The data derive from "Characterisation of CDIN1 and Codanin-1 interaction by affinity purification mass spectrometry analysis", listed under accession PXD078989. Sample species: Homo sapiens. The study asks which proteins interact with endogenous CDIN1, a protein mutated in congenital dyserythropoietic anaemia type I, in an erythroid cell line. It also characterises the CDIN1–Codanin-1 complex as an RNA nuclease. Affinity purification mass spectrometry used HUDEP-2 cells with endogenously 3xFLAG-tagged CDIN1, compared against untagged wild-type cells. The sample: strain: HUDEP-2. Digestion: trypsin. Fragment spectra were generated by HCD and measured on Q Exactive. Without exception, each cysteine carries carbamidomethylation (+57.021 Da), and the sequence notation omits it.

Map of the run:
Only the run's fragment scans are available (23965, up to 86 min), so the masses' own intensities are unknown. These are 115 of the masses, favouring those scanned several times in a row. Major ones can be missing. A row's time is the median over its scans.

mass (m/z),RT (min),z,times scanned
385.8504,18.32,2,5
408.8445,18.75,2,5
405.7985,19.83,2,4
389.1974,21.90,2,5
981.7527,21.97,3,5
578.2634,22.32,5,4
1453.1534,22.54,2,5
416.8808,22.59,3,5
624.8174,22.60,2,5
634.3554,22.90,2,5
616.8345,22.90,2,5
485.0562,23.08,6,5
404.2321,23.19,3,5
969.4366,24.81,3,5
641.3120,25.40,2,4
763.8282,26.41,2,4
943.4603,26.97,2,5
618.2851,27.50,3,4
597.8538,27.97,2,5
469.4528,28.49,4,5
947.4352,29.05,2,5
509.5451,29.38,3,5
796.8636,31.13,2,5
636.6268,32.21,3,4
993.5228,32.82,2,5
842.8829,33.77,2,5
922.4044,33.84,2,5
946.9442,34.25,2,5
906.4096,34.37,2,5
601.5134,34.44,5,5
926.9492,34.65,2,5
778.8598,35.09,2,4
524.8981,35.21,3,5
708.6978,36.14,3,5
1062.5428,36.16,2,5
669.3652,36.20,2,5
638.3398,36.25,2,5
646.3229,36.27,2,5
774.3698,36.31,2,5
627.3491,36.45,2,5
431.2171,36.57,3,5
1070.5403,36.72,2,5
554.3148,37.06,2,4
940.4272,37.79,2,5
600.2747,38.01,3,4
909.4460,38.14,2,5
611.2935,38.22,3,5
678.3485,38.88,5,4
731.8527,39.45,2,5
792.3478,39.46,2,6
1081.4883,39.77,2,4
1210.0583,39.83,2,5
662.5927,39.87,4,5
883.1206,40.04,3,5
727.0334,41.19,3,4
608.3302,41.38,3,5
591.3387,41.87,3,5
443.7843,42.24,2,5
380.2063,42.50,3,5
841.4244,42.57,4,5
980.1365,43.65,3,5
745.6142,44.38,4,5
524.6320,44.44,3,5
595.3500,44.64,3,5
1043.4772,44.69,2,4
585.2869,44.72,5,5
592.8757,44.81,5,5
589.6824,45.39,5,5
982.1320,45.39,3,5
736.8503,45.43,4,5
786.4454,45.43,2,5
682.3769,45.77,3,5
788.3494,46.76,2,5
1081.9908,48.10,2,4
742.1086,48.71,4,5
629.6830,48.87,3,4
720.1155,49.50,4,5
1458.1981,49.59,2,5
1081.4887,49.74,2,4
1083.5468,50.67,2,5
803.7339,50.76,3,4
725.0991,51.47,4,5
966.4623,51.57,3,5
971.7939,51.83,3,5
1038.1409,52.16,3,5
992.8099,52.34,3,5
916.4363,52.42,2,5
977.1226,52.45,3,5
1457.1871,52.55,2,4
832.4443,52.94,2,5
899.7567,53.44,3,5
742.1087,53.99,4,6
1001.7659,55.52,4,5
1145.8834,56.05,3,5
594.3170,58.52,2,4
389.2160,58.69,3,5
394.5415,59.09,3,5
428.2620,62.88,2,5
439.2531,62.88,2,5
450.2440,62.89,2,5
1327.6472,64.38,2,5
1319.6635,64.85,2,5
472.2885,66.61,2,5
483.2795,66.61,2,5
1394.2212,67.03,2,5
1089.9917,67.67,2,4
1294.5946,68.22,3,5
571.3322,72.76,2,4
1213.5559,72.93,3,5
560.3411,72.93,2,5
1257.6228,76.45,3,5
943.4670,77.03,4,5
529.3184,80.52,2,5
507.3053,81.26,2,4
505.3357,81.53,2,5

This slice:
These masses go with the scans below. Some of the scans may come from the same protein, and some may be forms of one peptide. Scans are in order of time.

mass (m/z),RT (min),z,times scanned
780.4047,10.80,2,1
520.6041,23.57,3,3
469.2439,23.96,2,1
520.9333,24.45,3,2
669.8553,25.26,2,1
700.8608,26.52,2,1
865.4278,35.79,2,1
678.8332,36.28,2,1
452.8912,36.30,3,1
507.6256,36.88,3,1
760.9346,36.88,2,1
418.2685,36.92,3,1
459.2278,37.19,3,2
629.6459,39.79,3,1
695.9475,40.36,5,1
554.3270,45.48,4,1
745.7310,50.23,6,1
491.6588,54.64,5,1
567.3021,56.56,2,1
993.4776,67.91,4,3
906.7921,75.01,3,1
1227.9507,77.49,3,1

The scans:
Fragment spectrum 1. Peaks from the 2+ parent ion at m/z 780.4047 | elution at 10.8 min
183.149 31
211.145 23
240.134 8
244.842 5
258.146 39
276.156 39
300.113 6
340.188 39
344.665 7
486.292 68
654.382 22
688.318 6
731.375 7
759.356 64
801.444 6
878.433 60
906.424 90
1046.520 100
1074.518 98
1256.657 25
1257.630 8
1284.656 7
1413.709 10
Putative peptide: CRVNSAAFPAPIEK, 90%
Peak assignments: 1046.520 -> a(10); 1074.518 -> b(10); 906.424 -> b(8); 486.292 -> y(4); 759.356 -> b(7); 878.433 -> a(8); 258.146 -> y(2)-18; 276.156 -> y(2); 340.188 -> PIE internal; 183.149 -> PI-28 internal; 1256.657 -> a(12); 211.145 -> PI internal; 654.382 -> y(6); 1413.709 -> b(13); 1284.656 -> b(12); 801.444 -> y(7); 688.318 -> b(6); 300.113 -> b(2)-17

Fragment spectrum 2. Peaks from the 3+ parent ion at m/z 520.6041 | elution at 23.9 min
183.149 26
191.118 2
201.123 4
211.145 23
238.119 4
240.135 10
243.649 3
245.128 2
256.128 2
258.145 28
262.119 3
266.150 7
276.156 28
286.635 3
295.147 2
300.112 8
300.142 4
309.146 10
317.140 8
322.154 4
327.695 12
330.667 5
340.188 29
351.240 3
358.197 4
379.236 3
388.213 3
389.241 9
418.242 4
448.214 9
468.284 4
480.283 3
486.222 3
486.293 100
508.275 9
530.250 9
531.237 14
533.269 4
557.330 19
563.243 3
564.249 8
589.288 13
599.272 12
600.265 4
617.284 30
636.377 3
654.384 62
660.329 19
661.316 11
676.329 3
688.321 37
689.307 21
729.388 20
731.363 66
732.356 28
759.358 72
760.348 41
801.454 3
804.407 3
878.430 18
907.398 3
The same neutral mass as scan 1, at another charge, but 13 min later. Recurring here: that scan's b(6), b(7), y(2), y(4), y(6) and y(7).
Putative peptide: CRVNSAAFPAPIEK, 99%
Peak assignments: 486.293 -> y(4); 759.358 -> b(7); 731.363 -> a(7); 654.384 -> y(6); 688.321 -> b(6); 617.284 -> b(5); 340.188 -> PIE internal; 258.145 -> y(2)-18; 276.156 -> y(2); 183.149 -> PI-28 internal; 211.145 -> PI internal; 557.330 -> y(5); 660.329 -> a(6); 589.288 -> a(5); 599.272 -> b(5)-18; 327.695 -> y(6)^2; 309.146 -> b(5)^2; 530.250 -> b(4); 508.275 -> PAPIE internal; 389.241 -> y(3); 317.140 -> b(2); 300.112 -> b(2)-17; 266.150 -> PAP internal; 468.284 -> y(4)-18; 300.142 -> b(5)-18^2; 379.236 -> PAPI internal; 243.649 -> y(4)^2; 801.454 -> y(7); 636.377 -> y(6)-18; 388.213 -> a(3); 245.128 -> FP internal

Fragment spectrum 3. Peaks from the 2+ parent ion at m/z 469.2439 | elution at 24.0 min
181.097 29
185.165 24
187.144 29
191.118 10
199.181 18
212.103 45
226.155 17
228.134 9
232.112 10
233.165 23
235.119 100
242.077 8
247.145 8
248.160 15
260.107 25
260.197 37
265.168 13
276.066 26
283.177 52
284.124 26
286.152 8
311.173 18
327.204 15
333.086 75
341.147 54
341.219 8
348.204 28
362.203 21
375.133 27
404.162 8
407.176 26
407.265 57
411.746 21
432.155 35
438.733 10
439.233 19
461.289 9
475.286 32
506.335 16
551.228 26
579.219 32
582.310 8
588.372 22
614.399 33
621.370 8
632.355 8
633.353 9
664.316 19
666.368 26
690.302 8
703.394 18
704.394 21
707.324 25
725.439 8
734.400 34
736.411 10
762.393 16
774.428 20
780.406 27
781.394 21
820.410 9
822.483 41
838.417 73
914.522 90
Putative peptide: VGDCVFIK, 99%
Peak assignments: 838.417 -> y(7); 407.265 -> y(3); 260.197 -> y(2); 432.155 -> b(4); 666.368 -> y(5); 781.394 -> y(6); 506.335 -> y(4); 820.410 -> y(7)-18; 404.162 -> a(4)

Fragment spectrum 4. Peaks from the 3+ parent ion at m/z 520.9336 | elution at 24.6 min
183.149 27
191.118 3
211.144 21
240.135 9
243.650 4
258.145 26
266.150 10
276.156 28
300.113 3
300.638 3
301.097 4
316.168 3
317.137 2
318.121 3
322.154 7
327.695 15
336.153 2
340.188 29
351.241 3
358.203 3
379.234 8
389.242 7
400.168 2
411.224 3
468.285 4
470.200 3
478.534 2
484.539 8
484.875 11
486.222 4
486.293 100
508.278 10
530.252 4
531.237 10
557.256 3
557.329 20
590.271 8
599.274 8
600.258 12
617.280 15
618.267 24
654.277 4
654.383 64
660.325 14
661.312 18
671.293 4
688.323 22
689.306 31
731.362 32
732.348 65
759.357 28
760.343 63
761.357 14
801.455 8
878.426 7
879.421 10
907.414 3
Relative to scan 1, this peptide measures about 0.98 Da heavier. Recurring here: that scan's y(2), y(4), y(6) and y(7). Moved by the same mass: that scan's b(6) to 689.306, b(7) to 760.343, b(8) to 907.414.
Putative peptide: CRVN(+0.98)SAAFPAPIEK, 65%; or CR(+0.98)VNSAAFPAPIEK, 25%
The fragments leave the site open.
Peak assignments for the first candidate: 486.293 -> y(4); 732.348 -> a(7); 654.383 -> y(6); 760.343 -> b(7); 689.306 -> b(6); 340.188 -> PIE internal; 276.156 -> y(2); 183.149 -> PI-28 internal; 258.145 -> y(2)-18; 618.267 -> b(5); 211.144 -> PI internal; 557.329 -> y(5); 661.312 -> a(6); 327.695 -> y(6)^2; 600.258 -> b(5)-18; 531.237 -> b(4); 508.278 -> PAPIE internal; 266.150 -> PAP internal; 879.421 -> a(8); 801.455 -> y(7); 379.234 -> PAPI internal; 590.271 -> a(5); 389.242 -> y(3); 671.293 -> b(6)-18; 243.650 -> y(4)^2; 468.285 -> y(4)-18; 300.113 -> b(2)-17; 907.414 -> b(8); 316.168 -> AFP internal; 411.224 -> APIE internal; 336.153 -> b(6)-18^2; 317.137 -> b(2)

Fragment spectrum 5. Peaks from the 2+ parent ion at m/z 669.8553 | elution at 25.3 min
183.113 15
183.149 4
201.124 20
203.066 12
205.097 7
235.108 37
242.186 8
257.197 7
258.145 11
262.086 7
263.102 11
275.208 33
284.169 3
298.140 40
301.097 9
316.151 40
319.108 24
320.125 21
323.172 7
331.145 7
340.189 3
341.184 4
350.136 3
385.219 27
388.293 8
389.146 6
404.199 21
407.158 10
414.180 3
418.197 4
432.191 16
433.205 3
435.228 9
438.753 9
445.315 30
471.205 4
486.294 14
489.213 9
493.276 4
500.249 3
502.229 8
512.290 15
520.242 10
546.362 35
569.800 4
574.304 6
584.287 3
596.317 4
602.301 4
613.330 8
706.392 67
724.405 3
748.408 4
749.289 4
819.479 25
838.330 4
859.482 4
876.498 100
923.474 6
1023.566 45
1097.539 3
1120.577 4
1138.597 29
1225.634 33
Putative peptide: LSDFGLCTGLKK, 99%
Peak assignments: 876.498 -> y(8); 706.392 -> y(6); 1023.566 -> y(9); 316.151 -> b(3); 298.140 -> b(3)-18; 235.108 -> DF-28 internal; 546.362 -> y(5); 275.208 -> y(2); 1225.634 -> y(11); 445.315 -> y(4); 1138.597 -> y(10); 819.479 -> y(7); 319.108 -> CTG internal; 320.125 -> DFG internal; 201.124 -> b(2); 432.191 -> GLCT internal; 512.290 -> y(9)^2; 183.113 -> b(2)-18; 203.066 -> SD internal; 263.102 -> DF internal; 407.158 -> SDFG internal; 520.242 -> b(5); 301.097 -> CTG-18 internal; 438.753 -> y(8)^2; 388.293 -> y(3); 242.186 -> LK internal; 502.229 -> b(5)-18; 262.086 -> CT internal; 257.197 -> y(2)-18; 205.097 -> FG internal; 331.145 -> GLC internal; 1120.577 -> y(10)-18; 569.800 -> y(10)^2; 350.136 -> SDF internal

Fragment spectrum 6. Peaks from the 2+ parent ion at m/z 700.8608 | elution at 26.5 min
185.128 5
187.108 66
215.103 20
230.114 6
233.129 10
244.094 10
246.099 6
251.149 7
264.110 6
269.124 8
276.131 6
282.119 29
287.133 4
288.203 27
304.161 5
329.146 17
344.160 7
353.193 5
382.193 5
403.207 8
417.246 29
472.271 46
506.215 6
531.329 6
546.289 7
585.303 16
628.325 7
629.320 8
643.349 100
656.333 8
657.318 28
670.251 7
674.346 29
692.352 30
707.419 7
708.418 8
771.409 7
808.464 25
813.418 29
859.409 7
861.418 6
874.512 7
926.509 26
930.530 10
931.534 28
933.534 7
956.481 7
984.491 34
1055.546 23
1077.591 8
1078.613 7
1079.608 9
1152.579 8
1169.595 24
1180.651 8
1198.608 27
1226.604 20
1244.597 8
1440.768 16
Putative peptide: DVNELRQELER, 99%
Peak assignments: 643.349 -> y(10)^2; 187.108 -> a(2); 472.271 -> y(7)^2; 692.352 -> precursor-17^2; 417.246 -> y(3); 813.418 -> y(6)-17; 674.346 -> y(5); 657.318 -> y(5)-17; 1198.608 -> a(10); 926.509 -> y(7)-17; 1169.595 -> y(9)-17; 1055.546 -> y(8)-17; 215.103 -> b(2); 1226.604 -> b(10); 329.146 -> b(3); 585.303 -> y(9)-17^2; 244.094 -> NE internal; 656.333 -> y(5)-18; 546.289 -> y(4); 304.161 -> y(2); 287.133 -> y(2)-17

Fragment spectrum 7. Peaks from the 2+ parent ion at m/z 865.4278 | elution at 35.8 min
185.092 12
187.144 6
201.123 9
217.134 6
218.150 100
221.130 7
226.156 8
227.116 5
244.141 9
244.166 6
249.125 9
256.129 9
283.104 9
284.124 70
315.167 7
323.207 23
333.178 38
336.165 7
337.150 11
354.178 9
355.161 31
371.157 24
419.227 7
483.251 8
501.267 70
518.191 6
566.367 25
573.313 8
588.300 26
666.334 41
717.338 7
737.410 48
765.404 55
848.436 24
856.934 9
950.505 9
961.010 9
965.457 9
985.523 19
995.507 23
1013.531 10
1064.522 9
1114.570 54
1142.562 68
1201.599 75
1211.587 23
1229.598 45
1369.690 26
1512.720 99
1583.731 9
Putative peptide: SRGFAFVTFESPADAK, 99%
Peak assignments: 218.150 -> y(2); 1512.720 -> b(14); 1201.599 -> a(11); 284.124 -> PAD internal; 501.267 -> y(5); 1142.562 -> b(10); 765.404 -> b(7); 1114.570 -> a(10); 737.410 -> a(7); 1229.598 -> b(11); 666.334 -> b(6); 333.178 -> y(3); 355.161 -> PADA internal; 588.300 -> y(6); 371.157 -> SPAD internal; 848.436 -> b(8)-18; 995.507 -> b(9)-18; 1211.587 -> y(11); 985.523 -> a(9); 185.092 -> SP internal; 1013.531 -> b(9); 249.125 -> TF internal; 856.934 -> precursor-17^2; 256.129 -> SPA internal; 1583.731 -> b(15); 965.457 -> y(9); 201.123 -> y(2)-17; 244.141 -> b(2); 1064.522 -> y(10); 483.251 -> y(5)-18; 717.338 -> y(7); 221.130 -> TF-28 internal; 315.167 -> y(3)-18; 419.227 -> AFVT internal; 227.116 -> b(2)-17

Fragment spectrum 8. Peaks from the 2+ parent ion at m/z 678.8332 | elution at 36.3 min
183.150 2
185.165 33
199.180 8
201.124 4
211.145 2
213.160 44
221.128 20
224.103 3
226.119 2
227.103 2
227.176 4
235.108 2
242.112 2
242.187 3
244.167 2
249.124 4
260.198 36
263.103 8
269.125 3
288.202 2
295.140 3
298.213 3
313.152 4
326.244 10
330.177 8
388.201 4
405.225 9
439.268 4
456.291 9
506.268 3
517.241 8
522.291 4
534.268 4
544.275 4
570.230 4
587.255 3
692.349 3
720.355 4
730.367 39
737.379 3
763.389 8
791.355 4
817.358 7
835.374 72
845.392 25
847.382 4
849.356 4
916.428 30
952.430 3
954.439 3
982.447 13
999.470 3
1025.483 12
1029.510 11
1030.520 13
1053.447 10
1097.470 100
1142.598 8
Putative peptide: TFREWDFDLK, 99%
Peak assignments: 1097.470 -> b(8); 835.374 -> b(6); 260.198 -> y(2); 221.128 -> a(2); 982.447 -> b(7); 405.225 -> b(3); 517.241 -> b(4)-17; 263.103 -> DF internal; 817.358 -> b(6)-18; 534.268 -> b(4); 249.124 -> b(2); 388.201 -> b(3)-17; 522.291 -> y(4); 720.355 -> b(5); 242.187 -> y(2)-18; 692.349 -> a(5); 952.430 -> y(7); 587.255 -> REWD internal; 235.108 -> DF-28 internal

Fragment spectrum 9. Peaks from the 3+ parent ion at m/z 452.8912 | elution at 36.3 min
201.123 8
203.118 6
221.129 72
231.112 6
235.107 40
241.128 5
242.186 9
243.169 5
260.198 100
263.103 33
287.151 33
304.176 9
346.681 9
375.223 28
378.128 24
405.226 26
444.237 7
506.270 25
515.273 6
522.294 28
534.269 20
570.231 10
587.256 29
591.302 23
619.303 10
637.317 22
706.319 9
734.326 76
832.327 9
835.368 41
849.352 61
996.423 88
Same neutral mass as scan 8, in a different charge state and at about the same time. Recurring here: that scan's b(3), b(4), b(6), y(2) and y(4).
Putative peptide: TFREWDFDLK, 99%
Peak assignments: 260.198 -> y(2); 221.129 -> a(2); 835.368 -> b(6); 235.107 -> DF-28 internal; 263.103 -> DF internal; 587.256 -> REWD internal; 375.223 -> y(3); 522.294 -> y(4); 405.226 -> b(3); 506.270 -> a(4); 378.128 -> DFD internal; 637.317 -> y(5); 534.269 -> b(4); 619.303 -> y(5)-18; 304.176 -> FR internal; 242.186 -> y(2)-18; 203.118 -> b(3)^2; 231.112 -> b(2)-18; 243.169 -> y(2)-17

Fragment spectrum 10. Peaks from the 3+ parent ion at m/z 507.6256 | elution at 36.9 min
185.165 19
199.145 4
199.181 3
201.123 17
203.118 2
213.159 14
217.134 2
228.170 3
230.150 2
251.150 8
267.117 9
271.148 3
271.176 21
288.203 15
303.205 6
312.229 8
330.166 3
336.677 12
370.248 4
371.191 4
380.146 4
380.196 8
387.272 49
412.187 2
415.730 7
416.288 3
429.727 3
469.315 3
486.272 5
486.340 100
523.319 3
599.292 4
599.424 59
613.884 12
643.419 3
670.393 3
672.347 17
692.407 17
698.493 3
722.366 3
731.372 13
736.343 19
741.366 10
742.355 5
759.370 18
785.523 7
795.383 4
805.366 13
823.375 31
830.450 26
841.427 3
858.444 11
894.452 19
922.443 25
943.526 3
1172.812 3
Putative peptide: M(+15.99)FLRGDSVIVVLR, 99%
Peak assignments: 486.340 -> y(4); 599.424 -> y(5); 387.272 -> y(3); 823.375 -> b(7); 922.443 -> b(8); 271.176 -> y(2)-17; 736.343 -> b(6); 185.165 -> VI-28 internal; 894.452 -> a(8); 672.347 -> b(6)-64; 288.203 -> y(2); 213.159 -> VI internal; 805.366 -> b(7)-18; 613.884 -> y(11)^2; 858.444 -> b(8)-64; 267.117 -> a(2); 312.229 -> VIV internal; 380.196 -> a(3); 785.523 -> y(7); 199.145 -> VV internal; 795.383 -> a(7); 370.248 -> y(3)-17; 469.315 -> y(4)-17; 698.493 -> y(6); 412.187 -> b(7)^2

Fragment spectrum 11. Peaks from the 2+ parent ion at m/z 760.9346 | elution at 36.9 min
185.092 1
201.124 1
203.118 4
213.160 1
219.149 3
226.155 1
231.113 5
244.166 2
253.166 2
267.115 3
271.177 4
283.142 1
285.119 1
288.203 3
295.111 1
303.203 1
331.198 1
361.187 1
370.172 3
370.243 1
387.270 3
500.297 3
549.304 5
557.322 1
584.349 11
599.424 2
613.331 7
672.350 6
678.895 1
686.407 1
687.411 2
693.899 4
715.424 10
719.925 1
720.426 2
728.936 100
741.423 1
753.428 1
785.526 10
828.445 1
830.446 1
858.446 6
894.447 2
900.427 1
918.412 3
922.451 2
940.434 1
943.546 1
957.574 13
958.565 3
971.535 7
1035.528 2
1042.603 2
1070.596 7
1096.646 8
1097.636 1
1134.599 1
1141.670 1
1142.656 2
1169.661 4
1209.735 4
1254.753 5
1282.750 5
The same neutral mass as scan 10, in a different charge state and at about the same time. Shared peaks include scan 10's b(8), y(2), y(3), y(5) and y(7).
Putative peptide: M(+15.99)FLRGDSVIVVLR, 99%
Peak assignments: 728.936 -> precursor-64^2; 957.574 -> y(9); 785.526 -> y(7); 1096.646 -> y(10)-17; 971.535 -> b(9)-64; 1070.596 -> b(10)-64; 858.446 -> b(8)-64; 672.350 -> b(6)-64; 231.113 -> b(2)-64; 1282.750 -> b(12)-64; 1209.735 -> y(11)-17; 1169.661 -> b(11)-64; 271.177 -> y(2)-17; 267.115 -> a(2); 288.203 -> y(2); 500.297 -> b(4)-64; 387.270 -> y(3); 1035.528 -> b(9); 687.411 -> y(12)^2; 599.424 -> y(5); 894.447 -> a(8); 922.451 -> b(8); 370.243 -> y(3)-17; 295.111 -> b(2); 1134.599 -> b(10); 557.322 -> b(5)-64

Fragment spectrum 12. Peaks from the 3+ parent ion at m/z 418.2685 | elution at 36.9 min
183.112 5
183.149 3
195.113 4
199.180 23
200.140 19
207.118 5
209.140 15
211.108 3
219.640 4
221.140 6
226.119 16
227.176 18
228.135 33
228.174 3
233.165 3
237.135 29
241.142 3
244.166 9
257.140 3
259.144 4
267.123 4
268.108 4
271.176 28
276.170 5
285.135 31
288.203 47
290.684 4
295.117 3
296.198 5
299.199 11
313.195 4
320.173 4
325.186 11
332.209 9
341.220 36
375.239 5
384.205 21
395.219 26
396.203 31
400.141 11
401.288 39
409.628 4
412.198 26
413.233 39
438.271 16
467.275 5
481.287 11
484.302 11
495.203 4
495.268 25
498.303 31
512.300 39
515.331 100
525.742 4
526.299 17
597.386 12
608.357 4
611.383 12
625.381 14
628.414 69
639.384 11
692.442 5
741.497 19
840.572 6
Putative peptide: KFHVLLNILR, 99%
Peak assignments: 515.331 -> y(4); 628.414 -> y(5); 288.203 -> y(2); 413.233 -> b(3); 401.288 -> y(3); 512.300 -> b(4); 341.220 -> LLN internal; 228.135 -> LN internal; 396.203 -> b(3)-17; 285.135 -> FH internal; 498.303 -> y(4)-17; 237.135 -> HV internal; 271.176 -> y(2)-17; 395.219 -> b(3)-18; 495.268 -> b(4)-17; 199.180 -> LL-28 internal; 384.205 -> FHV internal; 741.497 -> y(6); 200.140 -> LN-28 internal; 227.176 -> LL internal; 209.140 -> HV-28 internal; 625.381 -> b(5); 597.386 -> a(5); 611.383 -> y(5)-17; 484.302 -> a(4); 840.572 -> y(7); 276.170 -> b(2); 207.118 -> b(3)^2; 313.195 -> b(5)^2; 608.357 -> b(5)-17; 259.144 -> b(2)-17; 257.140 -> FH-28 internal

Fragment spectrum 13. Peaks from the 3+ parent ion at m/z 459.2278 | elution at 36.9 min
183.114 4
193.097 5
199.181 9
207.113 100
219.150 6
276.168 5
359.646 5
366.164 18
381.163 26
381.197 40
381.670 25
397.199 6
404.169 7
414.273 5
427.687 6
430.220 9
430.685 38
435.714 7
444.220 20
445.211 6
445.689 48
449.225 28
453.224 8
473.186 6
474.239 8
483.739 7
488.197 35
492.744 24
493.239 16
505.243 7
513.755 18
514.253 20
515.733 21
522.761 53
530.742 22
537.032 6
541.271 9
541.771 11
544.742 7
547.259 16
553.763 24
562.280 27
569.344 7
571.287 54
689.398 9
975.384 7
Putative peptide: SFPPPGPAEGLLR plus a calcium ion in place of two protons (+37.947 Da), site not determined, 40%
Peak assignments: 207.113 -> a(2); 571.287 -> y(11)^2; 522.761 -> y(10)^2; 381.197 -> y(11)^3; 562.280 -> y(11)-18^2; 514.253 -> y(10)-17^2; 513.755 -> y(10)-18^2; 430.220 -> y(12)^3; 453.224 -> precursor-18^3; 474.239 -> y(9)^2; 975.384 -> b(10); 397.199 -> y(7)^2

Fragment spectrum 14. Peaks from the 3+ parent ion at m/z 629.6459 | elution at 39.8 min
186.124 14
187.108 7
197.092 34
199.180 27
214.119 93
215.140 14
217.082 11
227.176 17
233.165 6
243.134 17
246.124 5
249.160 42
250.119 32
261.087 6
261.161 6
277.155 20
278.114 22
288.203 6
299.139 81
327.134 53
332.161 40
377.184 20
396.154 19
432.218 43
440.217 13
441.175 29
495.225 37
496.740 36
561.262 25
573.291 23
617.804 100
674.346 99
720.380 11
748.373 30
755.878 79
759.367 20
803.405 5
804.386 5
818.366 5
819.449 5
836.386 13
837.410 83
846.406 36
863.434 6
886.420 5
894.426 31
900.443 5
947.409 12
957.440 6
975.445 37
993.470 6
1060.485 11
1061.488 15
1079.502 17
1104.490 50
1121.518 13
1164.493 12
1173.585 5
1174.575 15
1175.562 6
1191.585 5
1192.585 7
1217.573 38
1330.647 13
Putative peptide: VNYYILEESWCVRR, 99%
Peak assignments: 617.804 -> y(9)^2; 674.346 -> y(10)^2; 214.119 -> b(2); 837.410 -> y(12)^2; 299.139 -> YY-28 internal; 755.878 -> y(11)^2; 327.134 -> YY internal; 1104.490 -> y(8)-17; 432.218 -> y(6)^2; 249.160 -> YI-28 internal; 1217.573 -> y(9)-17; 975.445 -> y(7)-17; 496.740 -> y(7)^2; 846.406 -> y(6)-17; 197.092 -> b(2)-17; 250.119 -> NY-28 internal; 894.426 -> y(13)^2; 441.175 -> NYY internal; 199.180 -> IL-28 internal; 561.262 -> y(8)^2; 573.291 -> y(4)-17; 278.114 -> NY internal; 759.367 -> y(5)-17; 377.184 -> b(3); 277.155 -> YI internal; 243.134 -> LE internal; 227.176 -> IL internal; 215.140 -> LE-28 internal; 186.124 -> a(2); 1330.647 -> y(10)-17; 1121.518 -> y(8); 440.217 -> YYI internal; 217.082 -> ES internal; 863.434 -> y(6)

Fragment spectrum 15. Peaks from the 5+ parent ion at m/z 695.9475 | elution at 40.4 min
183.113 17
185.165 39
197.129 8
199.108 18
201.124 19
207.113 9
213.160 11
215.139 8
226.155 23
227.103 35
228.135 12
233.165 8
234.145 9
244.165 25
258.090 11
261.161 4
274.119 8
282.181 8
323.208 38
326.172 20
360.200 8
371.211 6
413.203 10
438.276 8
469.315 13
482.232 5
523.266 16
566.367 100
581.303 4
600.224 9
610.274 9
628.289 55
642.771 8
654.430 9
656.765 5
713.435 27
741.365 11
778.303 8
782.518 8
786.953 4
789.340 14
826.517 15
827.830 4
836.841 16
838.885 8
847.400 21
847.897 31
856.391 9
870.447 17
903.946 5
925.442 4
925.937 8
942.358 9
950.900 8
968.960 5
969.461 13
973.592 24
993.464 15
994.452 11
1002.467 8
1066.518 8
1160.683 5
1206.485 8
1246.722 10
Putative peptide: VTVQELDGSFNHTLQIEENSLKHDIPCHSK, 90%
Peak assignments: 628.289 -> y(5); 847.897 -> y(14)^2+i; 847.400 -> y(14)^2; 326.172 -> DIP internal; 201.124 -> b(2); 183.113 -> b(2)-18; 993.464 -> y(8); 741.365 -> y(6); 856.391 -> y(7); 610.274 -> y(5)-18; 234.145 -> y(2); 838.885 -> y(14)-17^2; 1066.518 -> y(18)-17^2; 282.181 -> b(3)-18; 371.211 -> y(3); 903.946 -> y(15)^2

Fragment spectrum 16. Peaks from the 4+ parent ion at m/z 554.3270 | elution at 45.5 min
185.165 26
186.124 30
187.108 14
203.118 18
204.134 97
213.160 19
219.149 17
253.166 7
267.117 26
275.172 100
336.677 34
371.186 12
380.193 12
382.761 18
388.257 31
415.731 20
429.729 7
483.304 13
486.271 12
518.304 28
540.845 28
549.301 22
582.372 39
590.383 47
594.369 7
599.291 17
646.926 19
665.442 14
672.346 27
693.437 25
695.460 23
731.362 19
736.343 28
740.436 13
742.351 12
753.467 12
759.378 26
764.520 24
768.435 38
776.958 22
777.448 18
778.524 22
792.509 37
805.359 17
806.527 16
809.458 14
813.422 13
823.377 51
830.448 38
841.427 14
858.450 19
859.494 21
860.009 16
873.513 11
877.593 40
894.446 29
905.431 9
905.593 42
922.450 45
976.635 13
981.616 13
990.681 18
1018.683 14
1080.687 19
Relative to scan 10, the neutral mass is about 693.42 Da heavier. Shared peaks include scan 10's b(6), b(7) and b(8). Moved by the same mass: scan 10's y(2) to 981.616 (y(9) here), y(3) to 1080.687 (y(10) here).
Putative peptide: M(+15.99)FLRGDSVIVVLRNPLIAGK, 90%
Peak assignments: 275.172 -> y(3); 204.134 -> y(2); 823.377 -> b(7); 590.383 -> y(11)^2; 922.450 -> b(8); 388.257 -> y(4); 186.124 -> y(2)-18; 894.446 -> a(8); 540.845 -> y(10)^2; 736.343 -> b(6); 672.346 -> b(6)-64; 267.117 -> a(2); 759.378 -> b(7)-64; 1080.687 -> y(10); 858.450 -> b(8)-64; 646.926 -> y(12)^2; 805.359 -> b(7)-18; 187.108 -> y(2)-17; 981.616 -> y(9); 483.304 -> VLRN internal; 905.431 -> b(8)-17

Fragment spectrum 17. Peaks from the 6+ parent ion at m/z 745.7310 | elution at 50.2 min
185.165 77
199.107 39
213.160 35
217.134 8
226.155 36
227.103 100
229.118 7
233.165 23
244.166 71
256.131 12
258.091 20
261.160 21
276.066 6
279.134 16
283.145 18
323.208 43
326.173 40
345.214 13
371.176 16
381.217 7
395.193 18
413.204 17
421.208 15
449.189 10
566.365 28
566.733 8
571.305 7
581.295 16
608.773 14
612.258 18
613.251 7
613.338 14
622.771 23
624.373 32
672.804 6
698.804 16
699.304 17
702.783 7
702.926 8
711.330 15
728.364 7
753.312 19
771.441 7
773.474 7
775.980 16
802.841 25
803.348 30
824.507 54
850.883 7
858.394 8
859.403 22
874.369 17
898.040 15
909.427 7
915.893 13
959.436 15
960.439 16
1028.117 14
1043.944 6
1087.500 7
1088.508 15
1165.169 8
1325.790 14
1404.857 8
Putative peptide: IVPRDCGCKPCICTVPEVSSVFIFPPKPKDVLTITLTPK, 90%
Peak assignments: 185.165 -> a(2); 244.166 -> y(2); 824.507 -> y(15)^2; 323.208 -> PPK internal; 326.173 -> VPE internal; 226.155 -> y(2)-18; 213.160 -> b(2); 395.193 -> b(10)^3; 413.204 -> PEVS internal; 371.176 -> PCI internal; 775.980 -> y(14)^2; 421.208 -> SSVF internal; 898.040 -> y(16)^2; 1028.117 -> y(18)^2; 345.214 -> y(3); 773.474 -> y(7)

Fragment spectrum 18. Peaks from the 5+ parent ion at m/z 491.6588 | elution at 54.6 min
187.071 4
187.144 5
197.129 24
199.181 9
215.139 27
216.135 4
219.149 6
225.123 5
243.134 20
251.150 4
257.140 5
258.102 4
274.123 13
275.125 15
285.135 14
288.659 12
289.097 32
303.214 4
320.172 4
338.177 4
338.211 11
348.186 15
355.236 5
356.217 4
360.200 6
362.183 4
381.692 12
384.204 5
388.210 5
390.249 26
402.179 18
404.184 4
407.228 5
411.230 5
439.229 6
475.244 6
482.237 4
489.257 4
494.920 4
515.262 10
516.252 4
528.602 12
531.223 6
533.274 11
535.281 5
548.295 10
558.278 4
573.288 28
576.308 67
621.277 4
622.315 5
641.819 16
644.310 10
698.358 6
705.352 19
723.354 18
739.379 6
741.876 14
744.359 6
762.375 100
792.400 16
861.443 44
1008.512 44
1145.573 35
Putative peptide: ELLCQLLTSLHHFVGEGESKR via the M+1 peak, 99%
Peak assignments: 762.375 -> y(7); 576.308 -> y(5); 1008.512 -> y(9); 861.443 -> y(8); 1145.573 -> y(10); 289.097 -> CQ internal; 573.288 -> y(10)^2; 215.139 -> a(2); 390.249 -> y(3); 243.134 -> b(2); 705.352 -> y(6); 402.179 -> LCQ internal; 792.400 -> y(14)^2; 641.819 -> y(11)^2; 275.125 -> HH internal; 285.135 -> HF internal; 741.876 -> y(13)^2; 274.123 -> LC internal; 528.602 -> y(14)^3; 288.659 -> y(5)^2; 381.692 -> y(7)^2; 338.211 -> b(3)-18; 515.262 -> LLCQ internal; 644.310 -> b(5); 698.358 -> y(12)^2; 439.229 -> TSLH internal; 744.359 -> y(7)-18; 475.244 -> SLHH internal; 739.379 -> b(6)-18; 355.236 -> QLL internal; 384.204 -> HFV internal; 257.140 -> HF-28 internal; 388.210 -> LHH internal; 225.123 -> b(2)-18; 535.281 -> LHHF internal; 303.214 -> y(2); 251.150 -> LH internal; 516.252 -> b(4); 216.135 -> SK internal; 187.071 -> GE internal; 494.920 -> y(13)^3; 356.217 -> b(3)

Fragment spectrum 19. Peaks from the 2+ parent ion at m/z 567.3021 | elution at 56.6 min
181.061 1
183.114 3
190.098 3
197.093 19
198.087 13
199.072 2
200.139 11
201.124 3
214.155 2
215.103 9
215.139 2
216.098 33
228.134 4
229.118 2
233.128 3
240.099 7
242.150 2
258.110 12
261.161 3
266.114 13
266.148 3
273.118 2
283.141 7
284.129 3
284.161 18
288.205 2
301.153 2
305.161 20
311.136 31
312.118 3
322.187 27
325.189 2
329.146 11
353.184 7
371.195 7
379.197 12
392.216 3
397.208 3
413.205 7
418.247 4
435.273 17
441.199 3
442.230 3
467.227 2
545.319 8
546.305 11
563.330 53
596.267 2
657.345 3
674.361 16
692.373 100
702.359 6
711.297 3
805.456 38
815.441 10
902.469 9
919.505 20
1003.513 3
Putative peptide: (+42.01)-ATNIEQIFR, 99%
Peak assignments: 692.373 -> y(5); 563.330 -> y(4); 805.456 -> y(6); 216.098 -> TN internal; 311.136 -> b(3)-18; 322.187 -> y(2); 919.505 -> y(7); 305.161 -> y(2)-17; 197.093 -> b(2)-18; 435.273 -> y(3); 674.361 -> y(5)-18; 198.087 -> TN-18 internal; 258.110 -> EQ internal; 546.305 -> y(4)-17; 200.139 -> NI-28 internal; 329.146 -> b(3); 215.103 -> b(2); 902.469 -> y(7)-17; 545.319 -> y(4)-18; 371.195 -> IEQ internal; 353.184 -> IEQ-18 internal; 240.099 -> EQ-18 internal; 418.247 -> y(3)-17; 228.134 -> NI internal; 312.118 -> b(3)-17; 1003.513 -> y(8)-17; 442.230 -> b(4); 261.161 -> IF internal; 242.150 -> QI internal; 214.155 -> QI-28 internal; 301.153 -> a(3)

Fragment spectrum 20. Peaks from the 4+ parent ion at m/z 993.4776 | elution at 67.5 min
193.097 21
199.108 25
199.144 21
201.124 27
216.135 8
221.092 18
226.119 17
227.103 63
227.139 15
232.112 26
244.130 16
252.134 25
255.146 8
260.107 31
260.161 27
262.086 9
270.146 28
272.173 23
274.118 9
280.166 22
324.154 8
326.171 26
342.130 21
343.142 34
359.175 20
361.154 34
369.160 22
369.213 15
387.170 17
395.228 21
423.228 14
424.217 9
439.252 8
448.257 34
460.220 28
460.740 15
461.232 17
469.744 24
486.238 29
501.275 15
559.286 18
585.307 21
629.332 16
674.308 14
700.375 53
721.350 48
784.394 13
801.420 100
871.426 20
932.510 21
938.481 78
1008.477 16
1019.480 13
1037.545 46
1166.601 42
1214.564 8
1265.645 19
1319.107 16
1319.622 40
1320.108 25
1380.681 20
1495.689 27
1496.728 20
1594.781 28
Putative peptide: (+26.02)-VTCVVVDVSEEEPDVQFSWFVNNVEVHTAQTQPR, 30%
Peak assignments: 801.420 -> y(7); 938.481 -> y(8); 700.375 -> y(6); 1037.545 -> y(9); 1166.601 -> y(10); 361.154 -> TCV internal; 343.142 -> TCV-18 internal; 486.238 -> b(4); 460.220 -> TCVV internal; 469.744 -> y(8)^2; 272.173 -> y(2); 369.160 -> b(3)-18; 199.144 -> a(2); 585.307 -> b(5); 342.130 -> EPD internal; 359.175 -> a(3); 1265.645 -> y(11); 387.170 -> b(3); 461.232 -> y(8)-17^2; 629.332 -> y(5); 501.275 -> y(4); 227.139 -> b(2); 460.740 -> y(8)-18^2; 784.394 -> y(7)-17; 255.146 -> y(2)-17

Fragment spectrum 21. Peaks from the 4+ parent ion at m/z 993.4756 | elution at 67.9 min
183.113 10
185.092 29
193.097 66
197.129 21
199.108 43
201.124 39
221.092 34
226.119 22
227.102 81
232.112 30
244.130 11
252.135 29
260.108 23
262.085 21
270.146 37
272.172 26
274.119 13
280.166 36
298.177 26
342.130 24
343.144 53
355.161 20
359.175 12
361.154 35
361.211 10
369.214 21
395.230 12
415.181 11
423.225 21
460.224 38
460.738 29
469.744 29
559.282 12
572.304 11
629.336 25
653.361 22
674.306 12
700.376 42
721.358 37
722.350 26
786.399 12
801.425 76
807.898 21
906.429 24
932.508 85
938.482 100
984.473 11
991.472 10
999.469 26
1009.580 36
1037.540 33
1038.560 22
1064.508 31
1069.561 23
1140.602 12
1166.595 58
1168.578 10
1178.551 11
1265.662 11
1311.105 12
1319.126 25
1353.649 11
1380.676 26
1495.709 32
Putative peptide: none found

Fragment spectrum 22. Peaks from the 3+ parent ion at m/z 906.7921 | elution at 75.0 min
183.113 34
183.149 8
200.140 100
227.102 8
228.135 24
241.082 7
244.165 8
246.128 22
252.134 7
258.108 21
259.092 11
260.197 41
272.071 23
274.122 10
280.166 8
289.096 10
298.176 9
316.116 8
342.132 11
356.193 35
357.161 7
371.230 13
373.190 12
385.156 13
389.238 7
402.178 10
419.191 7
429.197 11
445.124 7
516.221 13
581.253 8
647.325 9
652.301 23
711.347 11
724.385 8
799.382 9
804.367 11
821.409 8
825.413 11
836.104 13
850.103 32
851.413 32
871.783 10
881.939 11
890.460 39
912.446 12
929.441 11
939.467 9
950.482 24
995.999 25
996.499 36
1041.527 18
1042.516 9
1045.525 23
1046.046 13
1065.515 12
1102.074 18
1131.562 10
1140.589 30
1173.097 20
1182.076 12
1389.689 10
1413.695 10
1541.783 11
Putative peptide: NLQCLVIDEADRILDVGFEEELK, 99%
Peak assignments: 200.140 -> a(2); 260.197 -> y(2); 996.499 -> y(17)^2+i; 356.193 -> b(3); 851.413 -> y(7); 995.999 -> y(17)^2; 228.135 -> b(2); 950.482 -> y(8); 1045.525 -> y(18)^2; 246.128 -> CL-28 internal; 1173.097 -> y(20)-18^2; 1102.074 -> y(19)^2; 516.221 -> b(4); 371.230 -> y(3)-18; 373.190 -> CLV internal; 1065.515 -> y(9); 1182.076 -> y(20)^2; 259.092 -> EE internal; 429.197 -> IDEA internal; 711.347 -> b(6)-17; 881.939 -> y(15)^2; 402.178 -> LQC internal; 289.096 -> QC internal; 274.122 -> CL internal; 939.467 -> y(16)^2; 647.325 -> y(5); 316.116 -> DEA internal; 724.385 -> y(12)^2; 389.238 -> y(3); 419.191 -> DVGF internal; 241.082 -> EE-18 internal

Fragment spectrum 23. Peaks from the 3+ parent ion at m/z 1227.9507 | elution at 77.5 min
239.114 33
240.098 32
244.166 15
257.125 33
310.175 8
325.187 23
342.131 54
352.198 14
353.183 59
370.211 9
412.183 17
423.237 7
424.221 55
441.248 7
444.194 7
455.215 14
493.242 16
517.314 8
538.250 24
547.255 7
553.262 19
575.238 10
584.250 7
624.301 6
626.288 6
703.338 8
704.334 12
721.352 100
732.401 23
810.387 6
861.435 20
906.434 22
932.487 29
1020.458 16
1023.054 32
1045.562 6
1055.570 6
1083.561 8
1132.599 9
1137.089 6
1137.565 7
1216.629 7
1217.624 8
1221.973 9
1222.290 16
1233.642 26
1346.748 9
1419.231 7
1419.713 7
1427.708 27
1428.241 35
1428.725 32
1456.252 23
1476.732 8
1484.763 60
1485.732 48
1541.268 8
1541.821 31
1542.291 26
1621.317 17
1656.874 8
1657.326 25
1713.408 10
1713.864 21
Putative peptide: QQIACIGGPPNICLDRLENWITSLAESQLQTR, 99%
Peak assignments: 1484.763 -> y(26)^2; 353.183 -> b(3)-17; 424.221 -> b(4)-17; 257.125 -> b(2); 239.114 -> b(2)-18; 240.098 -> b(2)-17; 1023.054 -> y(17)^2; 932.487 -> y(8); 1427.708 -> y(24)^2; 1233.642 -> y(11); 325.187 -> PNI internal; 732.401 -> y(6); 1456.252 -> y(25)^2; 861.435 -> y(7); 1621.317 -> y(28)^2; 1222.290 -> precursor-17^3; 352.198 -> b(3)-18; 1132.599 -> y(10); 1346.748 -> y(12); 1221.973 -> precursor-18^3; 370.211 -> b(3); 1541.268 -> y(27)^2; 1217.624 -> y(11)-17+i; 517.314 -> y(4); 1419.231 -> y(24)-17^2; 423.237 -> b(4)-18; 584.250 -> b(5)-17; 1216.629 -> y(11)-17; 441.248 -> b(4); 1137.089 -> y(19)^2; 1045.562 -> y(9); 810.387 -> b(8)-18

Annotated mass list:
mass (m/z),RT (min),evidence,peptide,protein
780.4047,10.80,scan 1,CRVNSAAFPAPIEK,-
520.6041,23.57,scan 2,CRVNSAAFPAPIEK,-
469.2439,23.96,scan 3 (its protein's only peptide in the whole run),VGDCVFIK,PBRM1 (rests on one peptide)
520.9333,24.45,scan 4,CRVN(+0.98)SAAFPAPIEK (site uncertain),-
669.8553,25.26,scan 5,LSDFGLCTGLKK,STK38 (or a close relative)
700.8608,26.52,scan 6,DVNELRQELER,MDN1
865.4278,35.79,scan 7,SRGFAFVTFESPADAK,RBMX (or a close relative)
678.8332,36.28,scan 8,TFREWDFDLK,TMA16
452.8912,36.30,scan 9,TFREWDFDLK,TMA16
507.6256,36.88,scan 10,M(+15.99)FLRGDSVIVVLR,SNRPD2
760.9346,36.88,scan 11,M(+15.99)FLRGDSVIVVLR,SNRPD2
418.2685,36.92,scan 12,KFHVLLNILR,SKA1
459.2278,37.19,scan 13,"SFPPPGPAEGLLR plus a calcium ion in place of two protons (+37.947 Da), site not determined (only a guess)","CLNS1A, if the peptide is right"
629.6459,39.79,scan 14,VNYYILEESWCVRR,DPY19L1
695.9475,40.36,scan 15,VTVQELDGSFNHTLQIEENSLKHDIPCHSK,TAF2
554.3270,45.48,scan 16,M(+15.99)FLRGDSVIVVLRNPLIAGK,SNRPD2
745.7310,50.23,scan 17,IVPRDCGCKPCICTVPEVSSVFIFPPKPKDVLTITLTPK,-
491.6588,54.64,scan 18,ELLCQLLTSLHHFVGEGESKR via the M+1 peak,MDN1
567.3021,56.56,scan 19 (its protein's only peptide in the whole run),(+42.01)-ATNIEQIFR,SON (rests on one peptide)
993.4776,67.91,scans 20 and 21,(+26.02)-VTCVVVDVSEEEPDVQFSWFVNNVEVHTAQTQPR (only a guess),-
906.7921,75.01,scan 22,NLQCLVIDEADRILDVGFEEELK,DDX18
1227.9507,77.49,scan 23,QQIACIGGPPNICLDRLENWITSLAESQLQTR,STAT3

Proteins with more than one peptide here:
- Scans 6 and 18: 2 peptides of Midasin (MDN1, Q9NU22). These scans cover residues 3192-3212 and 5280-5290 of its 5596 residues.
- Scans 10, 11 and 16: 2 peptides of Small nuclear ribonucleoprotein Sm D2 (SNRPD2, P62316). These scans cover residues 99-118 of its 118 residues.